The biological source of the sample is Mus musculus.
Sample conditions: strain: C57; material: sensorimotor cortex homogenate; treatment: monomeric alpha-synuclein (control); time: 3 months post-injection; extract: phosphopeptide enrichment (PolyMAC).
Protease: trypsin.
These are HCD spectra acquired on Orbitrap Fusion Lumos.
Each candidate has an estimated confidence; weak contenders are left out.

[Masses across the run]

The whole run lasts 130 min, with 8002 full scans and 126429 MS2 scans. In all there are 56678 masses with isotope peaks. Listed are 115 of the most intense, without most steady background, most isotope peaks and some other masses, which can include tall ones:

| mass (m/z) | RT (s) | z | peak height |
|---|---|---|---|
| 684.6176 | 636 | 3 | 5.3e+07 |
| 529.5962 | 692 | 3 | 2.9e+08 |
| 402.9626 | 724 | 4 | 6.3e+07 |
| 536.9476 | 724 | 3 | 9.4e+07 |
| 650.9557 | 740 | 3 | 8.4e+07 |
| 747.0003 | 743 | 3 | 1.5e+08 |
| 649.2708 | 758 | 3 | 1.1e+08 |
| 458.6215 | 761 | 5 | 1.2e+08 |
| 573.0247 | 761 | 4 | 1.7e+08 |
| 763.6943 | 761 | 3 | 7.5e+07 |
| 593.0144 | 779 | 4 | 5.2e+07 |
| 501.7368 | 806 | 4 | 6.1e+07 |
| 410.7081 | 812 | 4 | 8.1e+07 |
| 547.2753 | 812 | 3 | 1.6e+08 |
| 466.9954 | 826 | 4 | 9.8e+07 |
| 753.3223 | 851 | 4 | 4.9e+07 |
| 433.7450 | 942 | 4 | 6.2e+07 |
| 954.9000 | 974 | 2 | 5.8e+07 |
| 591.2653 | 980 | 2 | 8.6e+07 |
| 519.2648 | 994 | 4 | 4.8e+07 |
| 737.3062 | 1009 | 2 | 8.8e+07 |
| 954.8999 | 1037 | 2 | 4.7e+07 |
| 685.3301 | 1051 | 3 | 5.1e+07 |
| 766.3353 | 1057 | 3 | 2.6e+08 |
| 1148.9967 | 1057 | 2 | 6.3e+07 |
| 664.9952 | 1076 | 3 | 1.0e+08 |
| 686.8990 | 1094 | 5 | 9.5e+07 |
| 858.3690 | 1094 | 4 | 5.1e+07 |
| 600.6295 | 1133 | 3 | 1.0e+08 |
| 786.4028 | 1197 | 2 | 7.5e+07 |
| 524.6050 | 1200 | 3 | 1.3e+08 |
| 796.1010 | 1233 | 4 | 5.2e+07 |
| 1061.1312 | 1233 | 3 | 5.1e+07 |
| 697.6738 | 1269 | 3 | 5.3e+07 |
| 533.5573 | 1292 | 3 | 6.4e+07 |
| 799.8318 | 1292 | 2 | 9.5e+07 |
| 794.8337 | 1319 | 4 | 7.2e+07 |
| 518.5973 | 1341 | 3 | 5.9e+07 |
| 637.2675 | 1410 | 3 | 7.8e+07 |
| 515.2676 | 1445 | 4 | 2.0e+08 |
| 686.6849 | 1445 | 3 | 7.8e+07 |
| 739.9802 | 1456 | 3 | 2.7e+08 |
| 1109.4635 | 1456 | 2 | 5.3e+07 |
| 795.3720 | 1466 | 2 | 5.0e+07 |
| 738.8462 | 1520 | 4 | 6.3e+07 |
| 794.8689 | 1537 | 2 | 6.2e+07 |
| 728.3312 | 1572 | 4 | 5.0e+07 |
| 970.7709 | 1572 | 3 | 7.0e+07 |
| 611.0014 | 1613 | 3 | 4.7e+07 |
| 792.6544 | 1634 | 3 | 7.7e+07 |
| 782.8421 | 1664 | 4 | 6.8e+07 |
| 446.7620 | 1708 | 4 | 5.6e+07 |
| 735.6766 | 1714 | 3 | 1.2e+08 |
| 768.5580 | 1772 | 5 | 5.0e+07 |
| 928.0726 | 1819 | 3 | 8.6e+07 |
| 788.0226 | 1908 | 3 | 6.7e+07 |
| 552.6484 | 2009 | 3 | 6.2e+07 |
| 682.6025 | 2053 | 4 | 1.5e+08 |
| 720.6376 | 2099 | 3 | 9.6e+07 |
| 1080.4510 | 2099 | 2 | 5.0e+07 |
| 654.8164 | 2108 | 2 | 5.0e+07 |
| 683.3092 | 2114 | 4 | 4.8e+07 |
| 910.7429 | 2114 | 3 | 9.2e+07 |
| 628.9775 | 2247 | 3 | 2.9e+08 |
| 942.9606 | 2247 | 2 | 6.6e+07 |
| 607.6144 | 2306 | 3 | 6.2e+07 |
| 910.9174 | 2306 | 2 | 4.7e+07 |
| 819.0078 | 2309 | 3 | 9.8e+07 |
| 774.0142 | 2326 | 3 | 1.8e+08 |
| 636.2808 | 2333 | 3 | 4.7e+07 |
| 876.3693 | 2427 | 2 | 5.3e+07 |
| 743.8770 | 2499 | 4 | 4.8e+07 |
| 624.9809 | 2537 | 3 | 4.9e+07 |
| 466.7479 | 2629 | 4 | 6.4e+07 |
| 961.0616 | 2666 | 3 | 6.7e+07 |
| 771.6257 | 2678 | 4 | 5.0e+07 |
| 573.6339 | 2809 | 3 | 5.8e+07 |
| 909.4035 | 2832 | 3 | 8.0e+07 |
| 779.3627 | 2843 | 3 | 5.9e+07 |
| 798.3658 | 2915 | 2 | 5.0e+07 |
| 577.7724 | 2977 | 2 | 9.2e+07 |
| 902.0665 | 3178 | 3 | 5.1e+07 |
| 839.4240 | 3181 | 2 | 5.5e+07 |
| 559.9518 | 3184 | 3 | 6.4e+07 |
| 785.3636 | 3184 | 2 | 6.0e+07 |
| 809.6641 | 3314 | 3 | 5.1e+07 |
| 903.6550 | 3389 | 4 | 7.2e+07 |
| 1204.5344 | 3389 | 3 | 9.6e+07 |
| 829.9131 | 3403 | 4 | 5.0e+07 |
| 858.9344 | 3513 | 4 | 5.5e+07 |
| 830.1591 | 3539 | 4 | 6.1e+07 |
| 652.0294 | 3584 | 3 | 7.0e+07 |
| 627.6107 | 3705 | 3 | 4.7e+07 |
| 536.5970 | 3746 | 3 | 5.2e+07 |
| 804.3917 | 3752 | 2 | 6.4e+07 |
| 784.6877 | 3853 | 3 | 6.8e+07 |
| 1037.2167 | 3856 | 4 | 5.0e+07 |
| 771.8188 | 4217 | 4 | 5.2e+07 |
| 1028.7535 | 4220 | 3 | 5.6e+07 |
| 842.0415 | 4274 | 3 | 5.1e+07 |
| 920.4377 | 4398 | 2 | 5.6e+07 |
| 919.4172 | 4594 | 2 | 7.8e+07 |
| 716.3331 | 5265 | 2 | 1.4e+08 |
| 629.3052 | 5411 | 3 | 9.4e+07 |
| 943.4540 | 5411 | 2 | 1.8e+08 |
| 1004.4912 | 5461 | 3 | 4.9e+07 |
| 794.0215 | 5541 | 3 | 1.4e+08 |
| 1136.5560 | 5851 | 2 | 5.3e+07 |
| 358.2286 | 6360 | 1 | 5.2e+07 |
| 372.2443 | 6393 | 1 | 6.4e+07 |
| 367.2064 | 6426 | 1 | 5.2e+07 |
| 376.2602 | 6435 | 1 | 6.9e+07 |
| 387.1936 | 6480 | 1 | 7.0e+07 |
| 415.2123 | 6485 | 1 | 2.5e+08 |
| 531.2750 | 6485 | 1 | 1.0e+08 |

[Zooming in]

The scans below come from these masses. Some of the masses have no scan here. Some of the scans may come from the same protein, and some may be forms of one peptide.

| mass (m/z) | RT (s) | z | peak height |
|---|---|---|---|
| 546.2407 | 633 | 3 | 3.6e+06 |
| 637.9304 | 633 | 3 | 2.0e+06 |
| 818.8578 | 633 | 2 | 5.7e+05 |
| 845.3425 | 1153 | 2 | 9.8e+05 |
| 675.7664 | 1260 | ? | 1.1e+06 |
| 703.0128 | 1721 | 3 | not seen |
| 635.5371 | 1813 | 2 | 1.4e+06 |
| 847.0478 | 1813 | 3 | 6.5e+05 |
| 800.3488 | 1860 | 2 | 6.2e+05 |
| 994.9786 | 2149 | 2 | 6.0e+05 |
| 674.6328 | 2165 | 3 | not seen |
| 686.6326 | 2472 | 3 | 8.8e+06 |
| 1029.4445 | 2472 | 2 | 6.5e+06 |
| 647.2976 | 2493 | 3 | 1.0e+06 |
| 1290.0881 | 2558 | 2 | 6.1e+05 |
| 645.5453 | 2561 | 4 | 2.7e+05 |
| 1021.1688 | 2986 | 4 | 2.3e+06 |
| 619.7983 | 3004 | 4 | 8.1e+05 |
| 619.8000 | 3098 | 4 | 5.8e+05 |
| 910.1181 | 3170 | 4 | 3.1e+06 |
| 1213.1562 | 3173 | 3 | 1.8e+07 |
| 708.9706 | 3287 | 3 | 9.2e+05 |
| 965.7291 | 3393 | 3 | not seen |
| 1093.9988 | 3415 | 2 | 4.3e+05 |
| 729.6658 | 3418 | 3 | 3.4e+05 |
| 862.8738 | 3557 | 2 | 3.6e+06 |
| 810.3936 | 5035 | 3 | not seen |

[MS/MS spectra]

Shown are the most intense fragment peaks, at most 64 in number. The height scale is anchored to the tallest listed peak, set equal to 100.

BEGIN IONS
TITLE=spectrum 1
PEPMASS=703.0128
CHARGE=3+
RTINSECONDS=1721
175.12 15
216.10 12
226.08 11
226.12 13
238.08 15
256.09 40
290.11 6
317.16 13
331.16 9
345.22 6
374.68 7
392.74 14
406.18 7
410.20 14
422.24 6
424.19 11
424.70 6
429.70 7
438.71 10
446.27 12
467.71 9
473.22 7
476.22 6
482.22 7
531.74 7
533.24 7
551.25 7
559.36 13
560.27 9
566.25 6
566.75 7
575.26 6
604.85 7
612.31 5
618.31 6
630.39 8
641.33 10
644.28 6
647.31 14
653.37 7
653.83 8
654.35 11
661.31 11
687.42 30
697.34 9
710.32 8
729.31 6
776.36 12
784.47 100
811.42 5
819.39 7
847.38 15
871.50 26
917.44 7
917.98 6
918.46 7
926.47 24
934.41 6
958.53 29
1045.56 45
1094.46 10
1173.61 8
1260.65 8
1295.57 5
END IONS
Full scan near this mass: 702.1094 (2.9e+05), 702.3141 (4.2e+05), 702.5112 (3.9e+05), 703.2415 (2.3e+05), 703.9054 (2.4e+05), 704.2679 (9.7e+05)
Ions assigned:
- 175.12: y1+
- 1173.61: y11+
- 1260.65: y12+
- 847.38: b9+
- 934.41: b10+
- 819.39: a9+
- 697.34: precursor-NH3+++
Peptide matches:
#1 QGTGSLSESSIPSISDTSTPR (confidence 25%)

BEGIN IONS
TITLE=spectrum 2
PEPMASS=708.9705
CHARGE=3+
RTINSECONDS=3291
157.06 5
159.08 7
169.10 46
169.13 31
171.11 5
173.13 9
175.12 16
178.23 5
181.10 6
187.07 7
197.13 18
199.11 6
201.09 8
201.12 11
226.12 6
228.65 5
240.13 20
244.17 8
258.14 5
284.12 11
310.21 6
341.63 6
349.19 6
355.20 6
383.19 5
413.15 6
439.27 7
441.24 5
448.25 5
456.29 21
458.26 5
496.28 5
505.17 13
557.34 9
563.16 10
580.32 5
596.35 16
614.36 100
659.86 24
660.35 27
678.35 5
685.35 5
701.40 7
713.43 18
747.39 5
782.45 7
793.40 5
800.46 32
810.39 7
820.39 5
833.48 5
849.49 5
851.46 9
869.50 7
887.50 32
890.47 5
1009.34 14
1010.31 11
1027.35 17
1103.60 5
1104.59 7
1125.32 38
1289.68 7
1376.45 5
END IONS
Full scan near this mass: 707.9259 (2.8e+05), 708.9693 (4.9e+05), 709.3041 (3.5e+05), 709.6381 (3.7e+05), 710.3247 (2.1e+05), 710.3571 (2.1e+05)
Ions assigned:
- 175.12: y1+
- 456.29: y4+
- 228.65: y4++
- 557.34: y5+
- 614.36: y6+
- 713.43: y7+
- 800.46: y8+
- 887.50: y9+
- 1125.32: b9+
- 563.16: b9++
- 439.27: y4-NH3+
- 596.35: y6-H2O+
- 782.45: y8-H2O+
- 747.39: y14-H2O++
- 1027.35: b9-H3PO4+
- 159.08: int(GT)
- 171.11: int(TP-CO)
- 173.13: int(IS-CO)
- 181.10: int(TP-H2O)
- 199.11: int(TP)
- 201.12: int(IS)
- 240.13: int(VGT-H2O)
- 258.14: int(VGT)
- 355.20: int(VGTP)
Peptide matches:
#1 DSS[Phospho]DEHC[Carbamidomethyl]VDISSVGTPLAR (confidence 45%)
#2 DS[Phospho]SDEHC[Carbamidomethyl]VDISSVGTPLAR (confidence 45%)
The fragments leave the site open.

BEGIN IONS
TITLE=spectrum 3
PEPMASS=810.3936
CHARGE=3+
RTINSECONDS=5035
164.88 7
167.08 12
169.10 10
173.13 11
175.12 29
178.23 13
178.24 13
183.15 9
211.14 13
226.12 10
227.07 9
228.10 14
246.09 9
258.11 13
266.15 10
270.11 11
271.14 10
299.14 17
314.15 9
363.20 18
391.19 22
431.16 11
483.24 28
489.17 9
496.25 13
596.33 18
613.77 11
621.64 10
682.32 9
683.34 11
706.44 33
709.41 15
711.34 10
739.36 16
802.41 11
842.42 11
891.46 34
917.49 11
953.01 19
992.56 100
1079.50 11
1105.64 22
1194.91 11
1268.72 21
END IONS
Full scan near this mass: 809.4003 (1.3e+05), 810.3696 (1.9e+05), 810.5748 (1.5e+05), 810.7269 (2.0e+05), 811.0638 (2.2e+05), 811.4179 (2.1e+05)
Ions assigned:
- 175.12: y1+
- 483.24: y5+
- 596.33: y6+
- 709.41: y7+
- 992.56: y10+
- 1105.64: y11+
- 1268.72: y12+
- 228.10: b3-H3PO4+
- 299.14: b4-H3PO4+
- 613.77: b12-H3PO4++
Peptide matches:
#1 SAS[Phospho]AEAANEIHYIPSVLIGGHGR (confidence 60%)
#2 S[Phospho]ASAEAANEIHYIPSVLIGGHGR (confidence 30%)
The fragments leave the site open.

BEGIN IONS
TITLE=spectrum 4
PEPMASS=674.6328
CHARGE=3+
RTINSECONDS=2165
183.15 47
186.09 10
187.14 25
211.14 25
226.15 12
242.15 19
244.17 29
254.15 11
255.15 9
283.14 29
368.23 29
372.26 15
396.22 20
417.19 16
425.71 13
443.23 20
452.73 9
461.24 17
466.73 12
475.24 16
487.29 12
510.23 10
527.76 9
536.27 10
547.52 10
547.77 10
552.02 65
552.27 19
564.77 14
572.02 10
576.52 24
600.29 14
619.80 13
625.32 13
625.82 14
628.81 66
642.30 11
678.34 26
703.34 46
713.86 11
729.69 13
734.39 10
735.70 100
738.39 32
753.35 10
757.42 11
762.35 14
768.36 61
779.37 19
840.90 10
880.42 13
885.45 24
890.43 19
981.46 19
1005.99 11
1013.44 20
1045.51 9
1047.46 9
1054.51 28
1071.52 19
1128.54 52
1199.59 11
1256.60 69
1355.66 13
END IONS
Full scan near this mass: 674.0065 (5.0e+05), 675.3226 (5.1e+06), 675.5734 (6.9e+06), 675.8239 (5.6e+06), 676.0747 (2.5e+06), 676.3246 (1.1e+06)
Ions assigned:
- 779.37: y6+
- 880.42: y7+
- 762.35: y6-NH3+
- 187.14: a2+
Peptide matches:
#1 TIKTPEDGGY[Phospho]TC[Carbamidomethyl]EITEK (confidence 25%)
#2 TIKT[Phospho]PEDGGYTC[Carbamidomethyl]EITEK (confidence 25%)
#3 T[Phospho]IKTPEDGGYTC[Carbamidomethyl]EITEK (confidence 5%)
The fragments leave the site open.

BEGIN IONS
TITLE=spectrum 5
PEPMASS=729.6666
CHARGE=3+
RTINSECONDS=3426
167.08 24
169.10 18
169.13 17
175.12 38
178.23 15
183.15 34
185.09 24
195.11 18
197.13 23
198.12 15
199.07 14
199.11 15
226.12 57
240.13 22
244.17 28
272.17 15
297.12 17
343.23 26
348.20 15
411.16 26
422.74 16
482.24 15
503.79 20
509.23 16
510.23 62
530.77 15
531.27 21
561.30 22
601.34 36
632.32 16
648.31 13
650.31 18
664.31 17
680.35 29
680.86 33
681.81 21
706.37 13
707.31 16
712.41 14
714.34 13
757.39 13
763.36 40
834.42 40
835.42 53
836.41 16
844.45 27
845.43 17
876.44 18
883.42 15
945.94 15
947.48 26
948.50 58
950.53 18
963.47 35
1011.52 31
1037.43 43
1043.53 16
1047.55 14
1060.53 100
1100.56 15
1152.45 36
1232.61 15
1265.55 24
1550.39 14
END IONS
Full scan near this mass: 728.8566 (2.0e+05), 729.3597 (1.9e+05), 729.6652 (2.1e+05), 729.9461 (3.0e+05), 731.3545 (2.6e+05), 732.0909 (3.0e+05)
Ions assigned:
- 175.12: y1+
- 272.17: y2+
- 561.30: y5+
- 763.36: y7+
- 876.44: y8+
- 963.47: y9+
- 482.24: y9++
- 1060.53: y10+
- 530.77: y10++
Peptide matches:
#1 QGTGS[Phospho]LSESSIPSISDTSTPR (confidence 35%)
#2 QGTGSLS[Phospho]ESSIPSISDTSTPR (confidence 20%)
#3 QGT[Phospho]GSLSESSIPSISDTSTPR (confidence 20%)
#4 QGTGSLSESS[Phospho]IPSISDTSTPR (confidence 10%)
The fragments leave the site open.

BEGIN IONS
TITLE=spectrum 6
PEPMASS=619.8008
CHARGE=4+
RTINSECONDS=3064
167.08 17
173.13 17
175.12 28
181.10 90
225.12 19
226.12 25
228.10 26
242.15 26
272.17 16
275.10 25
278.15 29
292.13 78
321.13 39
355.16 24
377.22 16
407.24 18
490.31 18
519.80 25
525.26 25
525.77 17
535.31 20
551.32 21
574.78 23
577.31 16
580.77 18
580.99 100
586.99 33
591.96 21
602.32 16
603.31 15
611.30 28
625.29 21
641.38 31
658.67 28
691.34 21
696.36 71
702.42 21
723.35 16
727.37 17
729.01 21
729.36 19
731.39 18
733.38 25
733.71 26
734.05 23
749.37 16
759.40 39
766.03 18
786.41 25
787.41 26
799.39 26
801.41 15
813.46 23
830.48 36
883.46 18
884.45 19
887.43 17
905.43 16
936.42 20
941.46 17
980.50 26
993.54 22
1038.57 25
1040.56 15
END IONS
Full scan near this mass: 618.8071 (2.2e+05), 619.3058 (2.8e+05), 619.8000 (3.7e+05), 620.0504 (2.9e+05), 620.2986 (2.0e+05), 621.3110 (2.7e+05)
Ions assigned:
- 278.15: y2+
- 377.22: y3+
- 490.31: y4+
- 813.46: y7+
- 407.24: y7++
- 1038.57: y9+
- 519.80: y9++
- 936.42: y15++
- 691.34: y17+++
- 729.01: y18+++
- 292.13: b2+
- 887.43: y15-H3PO4++
- 275.10: b2-NH3+
Peptide matches:
#1 YQLSIHEREDS[Phospho]PQSHVLVMK (confidence 85%)

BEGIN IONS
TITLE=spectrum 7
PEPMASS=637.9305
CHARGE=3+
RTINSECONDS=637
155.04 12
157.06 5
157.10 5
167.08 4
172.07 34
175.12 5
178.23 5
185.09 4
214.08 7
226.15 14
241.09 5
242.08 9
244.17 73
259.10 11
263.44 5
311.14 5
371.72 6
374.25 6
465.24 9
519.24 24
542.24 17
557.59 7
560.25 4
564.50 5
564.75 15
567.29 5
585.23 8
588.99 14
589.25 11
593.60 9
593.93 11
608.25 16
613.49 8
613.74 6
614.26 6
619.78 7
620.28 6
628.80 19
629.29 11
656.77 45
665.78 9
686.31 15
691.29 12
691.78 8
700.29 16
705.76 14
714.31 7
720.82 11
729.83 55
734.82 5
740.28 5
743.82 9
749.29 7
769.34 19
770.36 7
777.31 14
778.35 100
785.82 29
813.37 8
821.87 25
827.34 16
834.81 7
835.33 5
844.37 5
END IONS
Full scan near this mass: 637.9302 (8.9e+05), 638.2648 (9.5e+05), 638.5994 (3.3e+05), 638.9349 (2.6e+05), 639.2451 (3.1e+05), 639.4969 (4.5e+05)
Ions assigned:
- 244.17: y2+
- 465.24: y7++
- 827.34: y13++
- 172.07: b2+
- 259.10: b3+
- 834.81: b14++
- 226.15: y2-H2O+
- 628.80: y10-H3PO4++
- 686.31: y11-H3PO4++
- 729.83: y12-H3PO4++
- 778.35: y13-H3PO4++
- 821.87: y14-H3PO4++
- 155.04: b2-NH3+
- 241.09: b3-H2O+
- 242.08: b3-NH3+
- 785.82: b14-H3PO4++
- 157.10: int(SP-CO)
- 167.08: int(SP-H2O)
- 185.09: int(SP)
Peptide matches:
#1 GNSPSDES[Phospho]EERERDPK (confidence 99%)

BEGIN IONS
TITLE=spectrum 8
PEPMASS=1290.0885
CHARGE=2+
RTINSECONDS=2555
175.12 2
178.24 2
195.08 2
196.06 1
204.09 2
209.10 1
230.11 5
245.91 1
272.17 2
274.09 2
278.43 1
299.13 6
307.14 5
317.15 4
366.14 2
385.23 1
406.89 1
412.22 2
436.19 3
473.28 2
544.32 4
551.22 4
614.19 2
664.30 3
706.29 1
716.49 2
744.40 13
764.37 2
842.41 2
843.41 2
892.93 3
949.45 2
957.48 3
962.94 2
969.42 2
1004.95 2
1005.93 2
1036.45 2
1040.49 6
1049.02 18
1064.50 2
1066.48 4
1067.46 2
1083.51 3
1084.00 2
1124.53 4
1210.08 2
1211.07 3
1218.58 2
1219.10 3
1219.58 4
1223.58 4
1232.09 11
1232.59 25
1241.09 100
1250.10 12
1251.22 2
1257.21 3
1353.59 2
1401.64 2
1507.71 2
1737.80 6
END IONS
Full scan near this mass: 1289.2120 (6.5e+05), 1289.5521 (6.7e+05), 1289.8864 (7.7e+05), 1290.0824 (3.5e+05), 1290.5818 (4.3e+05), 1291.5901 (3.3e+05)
Ions assigned:
- 175.12: y1+
- 473.28: y4+
- 544.32: y5+
- 744.40: y7+
- 1124.53: y10+
- 1401.64: y12+
- 843.41: y14++
- 892.93: y15++
- 1049.02: y18++
- 1218.58: y21++
- 385.23: y3-NH3+
- 842.41: y8-NH3+
- 1083.51: y19-H3PO4++
- 1737.80: b15-H3PO4+
- 969.42: b17-H3PO4++
- 1004.95: b18-H3PO4++
- 1040.49: b19-H3PO4++
- 1241.09: precursor-H3PO4++
- 412.22: int(PSQV)
Peptide matches:
#1 [Acetyl]-TTAS[Phospho]PSQVRQNYHQDAEAAINR (confidence 90%)

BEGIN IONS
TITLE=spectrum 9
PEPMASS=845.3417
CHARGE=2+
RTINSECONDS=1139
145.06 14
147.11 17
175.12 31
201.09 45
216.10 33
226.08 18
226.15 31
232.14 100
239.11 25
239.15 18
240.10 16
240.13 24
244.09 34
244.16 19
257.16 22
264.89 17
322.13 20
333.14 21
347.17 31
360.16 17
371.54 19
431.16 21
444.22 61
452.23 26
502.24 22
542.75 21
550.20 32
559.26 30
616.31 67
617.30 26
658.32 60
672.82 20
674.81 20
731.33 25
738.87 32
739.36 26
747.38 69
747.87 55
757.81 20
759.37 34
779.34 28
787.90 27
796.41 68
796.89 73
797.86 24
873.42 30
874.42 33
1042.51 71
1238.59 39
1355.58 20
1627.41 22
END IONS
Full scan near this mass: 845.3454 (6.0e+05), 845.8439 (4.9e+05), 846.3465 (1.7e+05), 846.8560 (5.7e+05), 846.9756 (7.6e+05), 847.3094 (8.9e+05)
Ions assigned:
- 333.14: y3+
- 226.15: b2+
- 559.26: b5+
- 658.32: b6+
- 759.37: b7+
- 873.42: b8+
- 201.09: y2-H2O+
- 874.42: b8+ 13C
Peptide matches:
#1 KPDSMVTNS[Phospho]STENEA (confidence 40%)
#2 KPDSMVTNSS[Phospho]TENEA (confidence 35%)
#3 KPDSMVTNSST[Phospho]ENEA (confidence 10%)
The fragments leave the site open.

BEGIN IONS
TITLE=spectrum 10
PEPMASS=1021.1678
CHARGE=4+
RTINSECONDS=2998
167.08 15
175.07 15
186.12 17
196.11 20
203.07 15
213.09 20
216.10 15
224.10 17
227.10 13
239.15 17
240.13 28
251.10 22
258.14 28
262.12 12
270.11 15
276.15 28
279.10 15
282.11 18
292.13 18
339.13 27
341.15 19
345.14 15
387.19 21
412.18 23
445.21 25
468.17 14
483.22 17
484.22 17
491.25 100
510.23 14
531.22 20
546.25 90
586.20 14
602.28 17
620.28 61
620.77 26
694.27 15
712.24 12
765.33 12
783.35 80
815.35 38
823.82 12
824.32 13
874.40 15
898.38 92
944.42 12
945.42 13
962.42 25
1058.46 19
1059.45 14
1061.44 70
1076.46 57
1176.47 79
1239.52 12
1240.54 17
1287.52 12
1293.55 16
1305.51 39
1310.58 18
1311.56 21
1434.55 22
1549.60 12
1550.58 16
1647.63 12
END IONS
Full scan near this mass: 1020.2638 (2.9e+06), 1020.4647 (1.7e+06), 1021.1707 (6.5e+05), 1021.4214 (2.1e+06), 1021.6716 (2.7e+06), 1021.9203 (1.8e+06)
Ions assigned:
- 276.15: y2+
- 491.25: y4+
- 620.28: y5+
- 783.35: y6+
- 898.38: y7+
- 1061.44: y8+
- 531.22: y8++
- 1176.47: y9+
- 1305.51: y10+
- 1434.55: y11+
- 823.82: y13++
- 203.07: b2+
- 445.21: b5+
- 546.25: b6+
- 815.35: b9+
- 962.42: b10+
- 1076.46: b11+
- 1239.52: b12+
- 1310.58: b13+
- 258.14: y2-H2O+
- 387.19: y3-NH3+
- 602.28: y5-H2O+
- 765.33: y6-H2O+
- 944.42: b10-H2O+
- 1058.46: b11-H2O+
- 1059.45: b11-NH3+
- 1293.55: b13-NH3+
- 175.07: a2+
- 186.12: int(GK)
- 213.09: int(PD)
- 216.10: int(SQ)
- 227.10: int(PE)
- 251.10: int(DY-CO)
- 262.12: int(FN)
- 270.11: int(PGD)
- 279.10: int(DY)
- 292.13: int(YQ)
- 341.15: int(PEN)
- 345.14: int(ESQ)
- 412.18: int(PENA)
- 483.22: int(PENAA)
- 586.20: int(PDEED)
- 824.32: y13++ 13C
- 945.42: b10-H2O+ 13C
- 1240.54: b12+ 13C
Peptide matches:
#1 DSGGKTPGDFNYAYQKPENAAGS[Phospho]PDEEDYDYESQEK (confidence 98%)

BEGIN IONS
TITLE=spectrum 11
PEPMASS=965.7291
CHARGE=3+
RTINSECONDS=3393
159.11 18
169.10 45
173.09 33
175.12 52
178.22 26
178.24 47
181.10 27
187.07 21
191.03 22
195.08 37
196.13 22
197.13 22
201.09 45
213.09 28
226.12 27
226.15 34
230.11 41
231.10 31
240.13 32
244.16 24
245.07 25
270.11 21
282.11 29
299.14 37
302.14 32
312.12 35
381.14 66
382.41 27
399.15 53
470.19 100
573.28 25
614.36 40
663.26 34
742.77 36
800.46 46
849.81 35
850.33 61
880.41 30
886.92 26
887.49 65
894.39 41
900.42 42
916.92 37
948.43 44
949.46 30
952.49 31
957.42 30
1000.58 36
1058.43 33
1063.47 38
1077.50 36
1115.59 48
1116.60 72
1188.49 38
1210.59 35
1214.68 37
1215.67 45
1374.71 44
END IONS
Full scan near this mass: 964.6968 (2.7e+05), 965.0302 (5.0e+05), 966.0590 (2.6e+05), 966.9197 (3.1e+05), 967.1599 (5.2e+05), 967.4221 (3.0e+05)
Ions assigned:
- 175.12: y1+
- 614.36: y6+
- 800.46: y8+
- 887.49: y9+
- 1000.58: y10+
- 1115.59: y11+
- 1214.68: y12+
- 1374.71: y13+
- 231.10: b2+
- 302.14: b3+
- 213.09: b2-H2O+
- 1116.60: y11+ 13C
Peptide matches:
#1 TEAMTRDS[Phospho]S[Phospho]DEHC[Carbamidomethyl]VDISSVGTPLAR isolated at M+1 (confidence 35%)
#2 TEAMT[Phospho]RDS[Phospho]SDEHC[Carbamidomethyl]VDISSVGTPLAR isolated at M+1 (confidence 25%)
#3 TEAMT[Phospho]RDSS[Phospho]DEHC[Carbamidomethyl]VDISSVGTPLAR isolated at M+1 (confidence 25%)
The fragments leave the site open.

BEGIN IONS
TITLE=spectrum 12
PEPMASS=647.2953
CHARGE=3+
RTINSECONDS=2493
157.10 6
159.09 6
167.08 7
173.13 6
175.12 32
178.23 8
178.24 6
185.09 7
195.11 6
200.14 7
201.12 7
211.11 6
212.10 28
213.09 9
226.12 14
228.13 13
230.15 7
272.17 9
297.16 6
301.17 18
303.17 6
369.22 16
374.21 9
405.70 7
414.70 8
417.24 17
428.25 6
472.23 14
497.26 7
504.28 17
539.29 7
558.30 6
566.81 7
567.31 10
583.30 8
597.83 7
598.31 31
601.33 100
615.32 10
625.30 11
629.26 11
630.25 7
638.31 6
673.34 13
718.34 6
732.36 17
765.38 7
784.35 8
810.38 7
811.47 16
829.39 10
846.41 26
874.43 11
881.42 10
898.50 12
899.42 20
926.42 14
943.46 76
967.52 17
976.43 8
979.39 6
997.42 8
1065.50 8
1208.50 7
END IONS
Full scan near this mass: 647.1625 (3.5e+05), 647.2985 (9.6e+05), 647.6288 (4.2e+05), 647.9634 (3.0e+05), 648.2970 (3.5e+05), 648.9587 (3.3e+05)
Ions assigned:
- 175.12: y1+
- 417.24: y3+
- 504.28: y4+
- 601.33: y5+
- 301.17: y5++
- 732.36: y6+
- 846.41: y7+
- 943.46: y8+
- 472.23: y8++
- 200.14: b2+
- 428.25: b4+
- 1208.50: b11+
- 829.39: y7-NH3+
- 926.42: y8-NH3+
- 497.26: b5-H3PO4+
- 414.70: b8-H3PO4++
- 899.42: b9-H3PO4+
- 979.39: b9-H2O+
- 157.10: int(PS-CO)
- 167.08: int(PS-H2O)
- 173.13: int(SI-CO)
- 185.09: int(PS)
- 201.12: int(SI)
- 212.10: int(PN)
Peptide matches:
#1 AKEVS[Phospho]PM[Oxidation]SAPNMPSIER (confidence 98%)

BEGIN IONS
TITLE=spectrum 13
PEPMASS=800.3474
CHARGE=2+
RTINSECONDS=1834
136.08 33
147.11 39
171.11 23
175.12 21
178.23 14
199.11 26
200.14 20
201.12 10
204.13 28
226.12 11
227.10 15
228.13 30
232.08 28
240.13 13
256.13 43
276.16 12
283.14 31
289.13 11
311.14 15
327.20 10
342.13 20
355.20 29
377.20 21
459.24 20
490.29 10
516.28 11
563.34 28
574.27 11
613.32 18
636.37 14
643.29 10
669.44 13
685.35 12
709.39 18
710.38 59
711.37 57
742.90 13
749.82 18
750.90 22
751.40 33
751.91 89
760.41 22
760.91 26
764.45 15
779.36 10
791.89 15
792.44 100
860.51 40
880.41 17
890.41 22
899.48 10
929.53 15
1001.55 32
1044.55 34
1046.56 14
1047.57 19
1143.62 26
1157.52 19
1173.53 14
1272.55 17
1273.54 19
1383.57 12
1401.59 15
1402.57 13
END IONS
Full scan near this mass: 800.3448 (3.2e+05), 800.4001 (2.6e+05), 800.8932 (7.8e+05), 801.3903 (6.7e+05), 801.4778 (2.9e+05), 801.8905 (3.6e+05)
Ions assigned:
- 147.11: y1+
- 276.16: y2+
- 377.20: y3+
- 490.29: y4+
- 779.36: y6+
- 880.41: y7+
- 1157.52: y10+
- 1272.55: y11+
- 1401.59: y12+
- 749.82: y13++
- 199.11: b2+
- 1383.57: y12-H2O+
- 171.11: a2+
- 136.08: Y immonium
Peptide matches:
#1 TPEDGGYTC[Carbamidomethyl]EITEK (confidence 99%)

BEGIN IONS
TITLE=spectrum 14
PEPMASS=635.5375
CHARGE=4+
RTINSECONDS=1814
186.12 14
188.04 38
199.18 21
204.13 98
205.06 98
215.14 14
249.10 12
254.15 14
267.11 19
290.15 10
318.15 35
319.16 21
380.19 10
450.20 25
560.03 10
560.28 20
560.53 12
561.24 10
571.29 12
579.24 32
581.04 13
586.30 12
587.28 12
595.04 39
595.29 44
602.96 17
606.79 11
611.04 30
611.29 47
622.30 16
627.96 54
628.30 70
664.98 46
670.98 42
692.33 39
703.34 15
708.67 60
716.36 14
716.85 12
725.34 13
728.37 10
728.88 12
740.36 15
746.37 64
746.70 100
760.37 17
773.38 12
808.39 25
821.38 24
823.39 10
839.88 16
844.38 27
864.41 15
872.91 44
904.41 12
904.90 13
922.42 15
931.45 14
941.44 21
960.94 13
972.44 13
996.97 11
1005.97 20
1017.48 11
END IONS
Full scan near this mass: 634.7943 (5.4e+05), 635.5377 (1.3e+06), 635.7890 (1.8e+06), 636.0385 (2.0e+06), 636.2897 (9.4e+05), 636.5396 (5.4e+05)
Ions assigned:
- 204.13: y2+
- 319.16: y3+
- 450.20: y4+
- 579.24: y5+
- 692.33: y6+
- 821.38: y7+
- 922.42: y8+
- 205.06: b2+
- 318.15: b3+
- 560.28: b5+
- 186.12: y2-H2O+
- 904.41: y8-H2O+
- 808.39: y15-H3PO4++
- 872.91: y16-H3PO4++
- 941.44: y17-H3PO4++
- 1005.97: y18-H3PO4++
- 254.15: b3-CH4SO+
- 760.37: b14-H3PO4++
- 290.15: a3+
- 611.04: precursor-H3PO4++++
- 380.19: int(IEH)
- 611.29: precursor-H3PO4++++ 13C
Peptide matches:
#1 GM[Oxidation]IIEHEGDRPAS[Phospho]KTEIEMDGK (confidence 98%)

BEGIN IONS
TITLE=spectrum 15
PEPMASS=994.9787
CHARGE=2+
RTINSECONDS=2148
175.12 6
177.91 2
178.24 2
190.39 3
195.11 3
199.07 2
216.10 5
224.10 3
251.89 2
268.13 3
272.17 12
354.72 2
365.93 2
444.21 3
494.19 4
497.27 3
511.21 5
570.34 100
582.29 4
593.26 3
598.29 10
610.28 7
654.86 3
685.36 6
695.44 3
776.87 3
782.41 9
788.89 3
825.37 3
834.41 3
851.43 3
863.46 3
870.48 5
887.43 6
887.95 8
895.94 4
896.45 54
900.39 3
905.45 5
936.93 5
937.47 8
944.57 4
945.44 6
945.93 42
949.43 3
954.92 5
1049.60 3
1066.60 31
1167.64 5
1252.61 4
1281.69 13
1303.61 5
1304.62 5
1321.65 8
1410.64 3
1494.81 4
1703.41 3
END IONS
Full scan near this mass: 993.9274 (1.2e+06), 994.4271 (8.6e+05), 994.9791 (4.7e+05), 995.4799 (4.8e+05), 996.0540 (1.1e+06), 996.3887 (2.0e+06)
Ions assigned:
- 175.12: y1+
- 570.34: y6+
- 685.36: y7+
- 870.48: y9+
- 1066.60: y11+
- 1167.64: y12+
- 1281.69: y13+
- 1494.81: y15+
- 268.13: b3-H3PO4+
- 511.21: b5-H3PO4+
- 610.28: b6-H3PO4+
- 825.37: b8-H3PO4+
- 1321.65: b13-H3PO4+
- 216.10: int(NT)
- 444.21: int(TENV)
Peptide matches:
#1 S[Phospho]PTENVNTPVGKDPGLAGR (confidence 98%)

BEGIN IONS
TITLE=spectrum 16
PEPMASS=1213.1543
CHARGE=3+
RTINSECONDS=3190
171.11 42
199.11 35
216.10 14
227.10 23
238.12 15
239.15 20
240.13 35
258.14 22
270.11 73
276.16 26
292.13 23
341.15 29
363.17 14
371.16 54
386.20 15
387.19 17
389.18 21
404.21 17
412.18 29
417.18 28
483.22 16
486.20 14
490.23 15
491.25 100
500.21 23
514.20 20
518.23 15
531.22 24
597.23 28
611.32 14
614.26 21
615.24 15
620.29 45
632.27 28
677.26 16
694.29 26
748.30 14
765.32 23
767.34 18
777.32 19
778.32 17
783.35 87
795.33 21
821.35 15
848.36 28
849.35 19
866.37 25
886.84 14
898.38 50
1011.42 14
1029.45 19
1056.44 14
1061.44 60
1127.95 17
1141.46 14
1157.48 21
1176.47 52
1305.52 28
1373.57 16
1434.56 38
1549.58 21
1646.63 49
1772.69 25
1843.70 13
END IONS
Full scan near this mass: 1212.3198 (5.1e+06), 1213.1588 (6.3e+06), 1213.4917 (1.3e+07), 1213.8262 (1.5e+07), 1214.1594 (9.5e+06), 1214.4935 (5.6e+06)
Compared with scan 10, the neutral mass is about 444.20 Da lighter. The peaks in common include scan 10's y5+, y6+, y7+, y8+, y8++, y9+, y10+ and y11+. Moved by the same mass: that scan's b9+ to 371.16 (b4+ here), b10+ to 518.23 (b5+ here), b11+ to 632.27 (b6+ here), b12+ to 795.33 (b7+ here), b13+ to 866.37 (b8+ here).
Ions assigned:
- 276.16: y2+
- 404.21: y3+
- 491.25: y4+
- 620.29: y5+
- 783.35: y6+
- 898.38: y7+
- 1061.44: y8+
- 531.22: y8++
- 1176.47: y9+
- 1305.52: y10+
- 1434.56: y11+
- 1549.58: y12+
- 1646.63: y13+
- 199.11: b2+
- 371.16: b4+
- 518.23: b5+
- 632.27: b6+
- 795.33: b7+
- 866.37: b8+
- 1157.48: b10+
- 258.14: y2-H2O+
- 386.20: y3-H2O+
- 387.19: y3-NH3+
- 1772.69: y15-H3PO4+
- 886.84: y15-H3PO4++
- 1843.70: y16-H3PO4+
- 1127.95: y20-H3PO4++
- 238.12: b3-H2O+
- 500.21: b5-H2O+
- 614.26: b6-H2O+
- 615.24: b6-NH3+
- 777.32: b7-H2O+
- 848.36: b8-H2O+
- 1011.42: b9-H2O+
- 171.11: a2+
- 490.23: a5+
- 767.34: a7+
- 216.10: int(SQ)
- 227.10: int(PE)
- 270.11: int(PGD)
- 292.13: int(YQ)
- 341.15: int(PEN)
- 363.17: int(AYQ)
- 412.18: int(PENA)
- 417.18: int(PGDF)
- 483.22: int(PENAA)
- 694.29: int(PGDFNY)
Peptide matches:
#1 TPGDFNYAYQKPENAAGS[Phospho]PDEEDYDYESQEK (confidence 99%)

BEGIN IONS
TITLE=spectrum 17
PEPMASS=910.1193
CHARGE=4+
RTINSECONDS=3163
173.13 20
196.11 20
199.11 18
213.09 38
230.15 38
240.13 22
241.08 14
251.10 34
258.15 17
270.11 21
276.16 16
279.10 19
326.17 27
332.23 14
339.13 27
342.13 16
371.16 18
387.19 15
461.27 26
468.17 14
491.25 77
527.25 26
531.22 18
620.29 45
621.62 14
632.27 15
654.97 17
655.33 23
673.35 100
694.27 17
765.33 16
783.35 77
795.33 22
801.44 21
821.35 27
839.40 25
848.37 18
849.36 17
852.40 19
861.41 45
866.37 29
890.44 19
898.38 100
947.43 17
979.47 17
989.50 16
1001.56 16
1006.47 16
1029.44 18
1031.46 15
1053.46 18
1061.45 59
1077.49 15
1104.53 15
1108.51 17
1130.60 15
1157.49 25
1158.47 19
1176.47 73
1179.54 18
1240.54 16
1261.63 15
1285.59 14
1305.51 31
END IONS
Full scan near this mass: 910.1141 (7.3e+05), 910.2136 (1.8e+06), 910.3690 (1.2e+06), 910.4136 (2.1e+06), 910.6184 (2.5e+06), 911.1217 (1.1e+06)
Same neutral mass as scan 16, in a different charge state and at about the same time. Shared peaks include that scan's y4+, y5+, y6+, y7+, y8+, y8++, y9+ and y10+.
Ions assigned:
- 276.16: y2+
- 491.25: y4+
- 620.29: y5+
- 783.35: y6+
- 898.38: y7+
- 1061.45: y8+
- 531.22: y8++
- 1176.47: y9+
- 1305.51: y10+
- 199.11: b2+
- 371.16: b4+
- 632.27: b6+
- 795.33: b7+
- 866.37: b8+
- 1029.44: b9+
- 1157.49: b10+
- 1285.59: b11+
- 258.15: y2-H2O+
- 387.19: y3-NH3+
- 947.43: b18-H3PO4++
- 1053.46: b20-H3PO4++
- 213.09: int(PD)
- 251.10: int(DY-CO)
- 270.11: int(PGD)
- 279.10: int(DY)
- 342.13: int(PDE)
Peptide matches:
#1 TPGDFNYAYQKPENAAGS[Phospho]PDEEDYDYESQEK (confidence 99%)

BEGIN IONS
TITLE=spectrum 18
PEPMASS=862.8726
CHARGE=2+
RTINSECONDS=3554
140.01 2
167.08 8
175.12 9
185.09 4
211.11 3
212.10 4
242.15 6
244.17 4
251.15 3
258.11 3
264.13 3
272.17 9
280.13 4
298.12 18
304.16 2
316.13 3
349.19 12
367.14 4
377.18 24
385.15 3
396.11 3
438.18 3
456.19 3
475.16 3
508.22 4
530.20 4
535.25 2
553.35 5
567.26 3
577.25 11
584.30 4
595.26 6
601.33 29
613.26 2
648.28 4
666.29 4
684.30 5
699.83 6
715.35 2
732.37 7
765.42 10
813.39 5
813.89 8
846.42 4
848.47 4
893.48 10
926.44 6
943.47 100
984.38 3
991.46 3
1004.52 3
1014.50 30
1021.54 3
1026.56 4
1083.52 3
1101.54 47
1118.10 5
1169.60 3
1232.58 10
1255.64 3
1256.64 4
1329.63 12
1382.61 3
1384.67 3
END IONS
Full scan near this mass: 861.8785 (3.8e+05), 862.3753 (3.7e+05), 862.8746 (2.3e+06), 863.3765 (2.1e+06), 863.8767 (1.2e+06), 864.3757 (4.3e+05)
Against scan 12, this peptide measures about 215.13 Da lighter. The peaks in common include that scan's y1+, y5+, y6+, y7+ and y8+.
Ions assigned:
- 175.12: y1+
- 304.16: y2+
- 601.33: y5+
- 732.37: y6+
- 846.42: y7+
- 943.47: y8+
- 1014.50: y9+
- 1101.54: y10+
- 1232.58: y11+
- 1329.63: y12+
- 584.30: y5-NH3+
- 715.35: y6-NH3+
- 926.44: y8-NH3+
- 1083.52: y10-H2O+
- 699.83: y13-H3PO4++
- 211.11: b2-H2O+
- 475.16: b4-H2O+
- 613.26: b6-H3PO4+
- 684.30: b7-H3PO4+
- 813.89: precursor-H3PO4++
- 167.08: int(PS-H2O)
- 185.09: int(PS)
- 212.10: int(PN)
- 298.12: int(PMS-H2O)
- 316.13: int(PMS)
Peptide matches:
#1 EVS[Phospho]PMSAPNMPSIER (confidence 99%)

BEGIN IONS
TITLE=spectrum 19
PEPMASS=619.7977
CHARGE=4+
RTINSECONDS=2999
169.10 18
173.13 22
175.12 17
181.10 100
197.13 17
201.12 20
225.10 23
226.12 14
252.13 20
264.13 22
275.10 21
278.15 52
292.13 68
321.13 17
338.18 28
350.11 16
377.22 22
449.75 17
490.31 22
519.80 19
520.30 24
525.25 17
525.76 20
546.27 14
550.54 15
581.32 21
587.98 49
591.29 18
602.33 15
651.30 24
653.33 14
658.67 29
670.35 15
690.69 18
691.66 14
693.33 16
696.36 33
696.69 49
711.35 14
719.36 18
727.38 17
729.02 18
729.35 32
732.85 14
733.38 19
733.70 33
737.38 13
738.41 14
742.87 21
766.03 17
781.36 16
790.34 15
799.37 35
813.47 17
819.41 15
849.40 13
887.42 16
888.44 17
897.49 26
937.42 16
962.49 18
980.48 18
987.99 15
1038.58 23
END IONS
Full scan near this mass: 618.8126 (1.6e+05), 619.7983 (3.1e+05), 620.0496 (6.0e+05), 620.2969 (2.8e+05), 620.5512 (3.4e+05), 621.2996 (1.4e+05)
The same precursor as scan 6. Recurring here: scan 6's b2+, y2+, y3+, y4+, y7+, y9+, y9++ and y18+++.
Ions assigned:
- 278.15: y2+
- 377.22: y3+
- 490.31: y4+
- 813.47: y7+
- 1038.58: y9+
- 519.80: y9++
- 729.02: y18+++
- 292.13: b2+
- 887.42: y15-H3PO4++
- 275.10: b2-NH3+
- 719.36: b12-H3PO4++
- 264.13: a2+
- 338.18: int(SIH)
Peptide matches:
#1 YQLSIHEREDS[Phospho]PQSHVLVMK (confidence 75%)
#2 YQLS[Phospho]IHEREDSPQSHVLVMK (confidence 15%)
The fragments leave the site open.

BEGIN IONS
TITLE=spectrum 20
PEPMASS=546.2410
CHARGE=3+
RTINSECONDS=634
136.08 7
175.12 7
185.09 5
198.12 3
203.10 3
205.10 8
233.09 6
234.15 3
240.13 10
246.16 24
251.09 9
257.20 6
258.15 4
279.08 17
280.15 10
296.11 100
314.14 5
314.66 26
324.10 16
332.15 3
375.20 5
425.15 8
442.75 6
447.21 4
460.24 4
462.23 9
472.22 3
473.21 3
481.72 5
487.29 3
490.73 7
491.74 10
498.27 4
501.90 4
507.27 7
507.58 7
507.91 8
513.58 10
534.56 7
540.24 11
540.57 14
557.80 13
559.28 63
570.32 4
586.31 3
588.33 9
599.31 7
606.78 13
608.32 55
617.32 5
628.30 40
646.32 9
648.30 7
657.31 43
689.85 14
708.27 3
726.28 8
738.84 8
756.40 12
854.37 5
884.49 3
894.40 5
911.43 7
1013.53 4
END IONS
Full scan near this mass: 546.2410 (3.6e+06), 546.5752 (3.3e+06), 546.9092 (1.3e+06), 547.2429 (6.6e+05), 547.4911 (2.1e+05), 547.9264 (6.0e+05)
Ions assigned:
- 175.12: y1+
- 246.16: y2+
- 375.20: y3+
- 462.23: y4+
- 559.28: y5+
- 280.15: y5++
- 726.28: y6+
- 854.37: y7+
- 491.74: y8++
- 606.78: y10++
- 657.31: y11++
- 738.84: y12++
- 324.10: b2+
- 425.15: b3+
- 911.43: b7+
- 628.30: y6-H3PO4+
- 708.27: y6-H2O+
- 314.66: y6-H3PO4++
- 756.40: y7-H3PO4+
- 884.49: y8-H3PO4+
- 442.75: y8-H3PO4++
- 1013.53: y9-H3PO4+
- 507.27: y9-H3PO4++
- 557.80: y10-H3PO4++
- 608.32: y11-H3PO4++
- 648.30: y11-H2O++
- 689.85: y12-H3PO4++
- 894.40: b7-NH3+
- 447.21: b7-H2O++
- 490.73: b8-H3PO4++
- 296.11: a2+
- 513.58: precursor-H3PO4+++
- 540.24: precursor-H2O+++
- 540.57: precursor-NH3+++
- 185.09: int(PS)
- 203.10: int(TT)
- 240.13: int(EK-H2O)
- 257.20: int(KK)
- 258.15: int(EK)
- 314.14: int(PSE)
- 332.15: int(TTE)
- 487.29: int(TEKK)
- 136.08: Y immonium
Peptide matches:
#1 C[Carbamidomethyl]YTTEKKS[Phospho]PSEAR (confidence 99%)

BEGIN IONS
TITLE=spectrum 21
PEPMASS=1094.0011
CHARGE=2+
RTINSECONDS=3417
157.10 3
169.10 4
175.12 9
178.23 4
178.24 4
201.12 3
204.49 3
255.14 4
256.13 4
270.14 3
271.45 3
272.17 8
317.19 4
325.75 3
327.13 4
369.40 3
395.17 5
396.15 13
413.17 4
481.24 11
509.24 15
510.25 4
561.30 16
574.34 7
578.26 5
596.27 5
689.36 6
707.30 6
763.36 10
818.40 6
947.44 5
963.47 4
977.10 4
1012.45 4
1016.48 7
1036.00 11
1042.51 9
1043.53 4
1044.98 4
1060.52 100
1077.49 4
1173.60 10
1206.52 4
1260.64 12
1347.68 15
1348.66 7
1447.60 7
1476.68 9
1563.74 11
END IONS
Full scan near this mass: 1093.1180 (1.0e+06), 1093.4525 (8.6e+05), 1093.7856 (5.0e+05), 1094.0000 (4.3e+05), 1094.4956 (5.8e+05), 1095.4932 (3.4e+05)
Ions assigned:
- 175.12: y1+
- 272.17: y2+
- 561.30: y5+
- 763.36: y7+
- 963.47: y9+
- 1060.52: y10+
- 1173.60: y11+
- 1260.64: y12+
- 1347.68: y13+
- 1563.74: y15+
- 255.14: y2-NH3+
- 1042.51: y10-H2O+
- 327.13: b4-NH3+
- 1206.52: b12-H2O+
- 201.12: int(LS)
Peptide matches:
#1 QGTGS[Phospho]LSESSIPSISDTSTPR (confidence 90%)
#2 QGT[Phospho]GSLSESSIPSISDTSTPR (confidence 5%)
The fragments leave the site open.

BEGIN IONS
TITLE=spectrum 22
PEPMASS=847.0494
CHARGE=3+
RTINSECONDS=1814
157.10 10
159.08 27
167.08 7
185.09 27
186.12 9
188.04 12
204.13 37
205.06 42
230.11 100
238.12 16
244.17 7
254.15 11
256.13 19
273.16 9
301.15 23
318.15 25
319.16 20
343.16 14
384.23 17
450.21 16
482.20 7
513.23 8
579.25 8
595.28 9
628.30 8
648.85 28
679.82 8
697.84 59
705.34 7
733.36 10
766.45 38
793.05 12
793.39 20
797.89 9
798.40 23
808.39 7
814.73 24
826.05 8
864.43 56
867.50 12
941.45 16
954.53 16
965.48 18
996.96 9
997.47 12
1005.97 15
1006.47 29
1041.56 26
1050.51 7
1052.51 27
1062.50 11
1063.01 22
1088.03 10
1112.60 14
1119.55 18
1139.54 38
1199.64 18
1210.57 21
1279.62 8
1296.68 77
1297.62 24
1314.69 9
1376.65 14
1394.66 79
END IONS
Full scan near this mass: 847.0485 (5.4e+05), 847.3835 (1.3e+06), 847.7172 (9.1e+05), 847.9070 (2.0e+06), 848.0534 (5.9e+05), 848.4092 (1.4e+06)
The same neutral mass as scan 14, in a different charge state and at about the same time. Shared peaks include that scan's b2+, b3+, y2+, y3+, y4+ and y5+.
Ions assigned:
- 204.13: y2+
- 319.16: y3+
- 450.21: y4+
- 579.25: y5+
- 1050.51: y9+
- 205.06: b2+
- 318.15: b3+
- 186.12: y2-H2O+
- 301.15: y3-H2O+
- 1119.55: y10-H3PO4+
- 808.39: y15-H3PO4++
- 941.45: y17-H3PO4++
- 1005.97: y18-H3PO4++
- 1062.50: y19-H3PO4++
- 254.15: b3-CH4SO+
- 1006.47: y18-H3PO4++ 13C
Peptide matches:
#1 GM[Oxidation]IIEHEGDRPAS[Phospho]KTEIEMDGK (confidence 75%)
#2 GM[Oxidation]IIEHEGDRPASKT[Phospho]EIEMDGK (confidence 20%)
The fragments leave the site open.

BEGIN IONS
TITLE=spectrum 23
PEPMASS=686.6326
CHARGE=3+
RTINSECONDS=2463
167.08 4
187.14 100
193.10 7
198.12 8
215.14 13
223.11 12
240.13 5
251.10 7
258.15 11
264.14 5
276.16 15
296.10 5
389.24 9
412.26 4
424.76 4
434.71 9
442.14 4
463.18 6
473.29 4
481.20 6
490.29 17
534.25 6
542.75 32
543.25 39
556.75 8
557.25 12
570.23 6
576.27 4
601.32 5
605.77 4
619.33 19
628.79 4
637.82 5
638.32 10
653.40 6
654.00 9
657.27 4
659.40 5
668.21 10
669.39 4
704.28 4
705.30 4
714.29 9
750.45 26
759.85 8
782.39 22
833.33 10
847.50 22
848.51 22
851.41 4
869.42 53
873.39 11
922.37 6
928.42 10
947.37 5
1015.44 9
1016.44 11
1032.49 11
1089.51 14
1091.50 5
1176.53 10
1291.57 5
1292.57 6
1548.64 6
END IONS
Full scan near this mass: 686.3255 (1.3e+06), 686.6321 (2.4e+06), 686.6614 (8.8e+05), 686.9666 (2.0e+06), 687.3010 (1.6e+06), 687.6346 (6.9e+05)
Ions assigned:
- 276.16: y2+
- 389.24: y3+
- 490.29: y4+
- 619.33: y5+
- 782.39: y6+
- 869.42: y7+
- 1032.49: y8+
- 1089.51: y9+
- 1176.53: y10+
- 1291.57: y11+
- 1548.64: y13+
- 922.37: y15++
- 215.14: b2+
- 258.15: y2-H2O+
- 601.32: y5-H2O+
- 851.41: y7-H2O+
- 873.39: y15-H3PO4++
- 412.26: b4-H3PO4+
- 928.42: b9-H3PO4+
- 1091.50: b10-H3PO4+
- 947.37: b16-H2O++
- 187.14: a2+
- 223.11: int(YS-CO)
- 251.10: int(YS)
- 296.10: int(KS[Phospho])
- 481.20: int(SYET)
- 1292.57: y11+ 13C
Peptide matches:
#1 TIKS[Phospho]PC[Carbamidomethyl]DSGYSYETIEK (confidence 98%)

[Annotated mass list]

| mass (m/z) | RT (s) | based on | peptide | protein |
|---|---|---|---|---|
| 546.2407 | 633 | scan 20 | C[Carbamidomethyl]YTTEKKS[Phospho]PSEAR | Map1b |
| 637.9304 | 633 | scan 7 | GNSPSDES[Phospho]EERERDPK | Astn1 |
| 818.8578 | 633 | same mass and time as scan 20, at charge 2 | C[Carbamidomethyl]YTTEKKS[Phospho]PSEAR | Map1b |
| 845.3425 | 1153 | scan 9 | KPDSMVTNS[Phospho]STENEA (site uncertain) | Dync1li2 |
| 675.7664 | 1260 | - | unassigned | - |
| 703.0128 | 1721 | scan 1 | QGTGSLSESSIPSISDTSTPR (only a guess) | Cacna1e, if the peptide is right |
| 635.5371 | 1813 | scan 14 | GM[Oxidation]IIEHEGDRPAS[Phospho]KTEIEMDGK | Sodium/calcium exchanger 1 (Q9ET74) |
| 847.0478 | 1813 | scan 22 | GM[Oxidation]IIEHEGDRPAS[Phospho]KTEIEMDGK (site uncertain) | Sodium/calcium exchanger 1 (Q9ET74) |
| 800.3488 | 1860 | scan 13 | TPEDGGYTC[Carbamidomethyl]EITEK | Map1b |
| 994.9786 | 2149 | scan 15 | S[Phospho]PTENVNTPVGKDPGLAGR | Madd |
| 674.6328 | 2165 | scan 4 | TIKTPEDGGY[Phospho]TC[Carbamidomethyl]EITEK (only a guess) | Map1b, if the peptide is right |
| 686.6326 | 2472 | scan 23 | TIKS[Phospho]PC[Carbamidomethyl]DSGYSYETIEK | Map1b |
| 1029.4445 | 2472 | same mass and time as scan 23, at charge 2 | TIKS[Phospho]PC[Carbamidomethyl]DSGYSYETIEK | Map1b |
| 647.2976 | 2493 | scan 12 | AKEVS[Phospho]PM[Oxidation]SAPNMPSIER | Cacna1e |
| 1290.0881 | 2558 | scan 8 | [Acetyl]-TTAS[Phospho]PSQVRQNYHQDAEAAINR | Fth1 |
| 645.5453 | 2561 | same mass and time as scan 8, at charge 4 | [Acetyl]-TTAS[Phospho]PSQVRQNYHQDAEAAINR | Fth1 |
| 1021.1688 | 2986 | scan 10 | DSGGKTPGDFNYAYQKPENAAGS[Phospho]PDEEDYDYESQEK | Map1b |
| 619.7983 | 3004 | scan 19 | YQLSIHEREDS[Phospho]PQSHVLVMK (site uncertain) | Atp1a2 |
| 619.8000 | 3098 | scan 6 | YQLSIHEREDS[Phospho]PQSHVLVMK | Atp1a2 |
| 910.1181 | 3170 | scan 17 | TPGDFNYAYQKPENAAGS[Phospho]PDEEDYDYESQEK | Map1b |
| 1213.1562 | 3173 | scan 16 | TPGDFNYAYQKPENAAGS[Phospho]PDEEDYDYESQEK | Map1b |
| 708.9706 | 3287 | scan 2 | DSS[Phospho]DEHC[Carbamidomethyl]VDISSVGTPLAR (site uncertain) | Cacna1e |
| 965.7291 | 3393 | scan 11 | TEAMTRDS[Phospho]S[Phospho]DEHC[Carbamidomethyl]VDISSVGTPLAR isolated at M+1 (site uncertain) | Cacna1e |
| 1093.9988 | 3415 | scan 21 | QGTGS[Phospho]LSESSIPSISDTSTPR (site uncertain) | Cacna1e |
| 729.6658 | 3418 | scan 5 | QGTGS[Phospho]LSESSIPSISDTSTPR (only a guess) | Cacna1e, if the peptide is right |
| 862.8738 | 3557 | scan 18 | EVS[Phospho]PMSAPNMPSIER | Cacna1e |
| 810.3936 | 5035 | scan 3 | SAS[Phospho]AEAANEIHYIPSVLIGGHGR (site uncertain) | Astn1 |

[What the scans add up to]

- Scans 2, 11, 12, 18 and 21: 5 peptides of Voltage-dependent R-type calcium channel subunit alpha-1E (Cacna1e, Q61290). These scans cover residues 421-445, 733-749 and 2093-2113 of its 2272 residues. Scans 1 and 5 may belong here too.
- Scans 3 and 7: 2 peptides of Astrotactin-1 (Astn1, Q61137). These scans cover residues 192-214 and 899-914 of its 1302 residues.
- Scans 10, 13, 16, 17, 20 and 23: 5 peptides of Microtubule-associated protein 1B (Map1b, P14873). These scans cover residues 1855-1890, 1908-1924, 1928-1941 and 2061-2073 of its 2464 residues. Scan 4 may belong here too.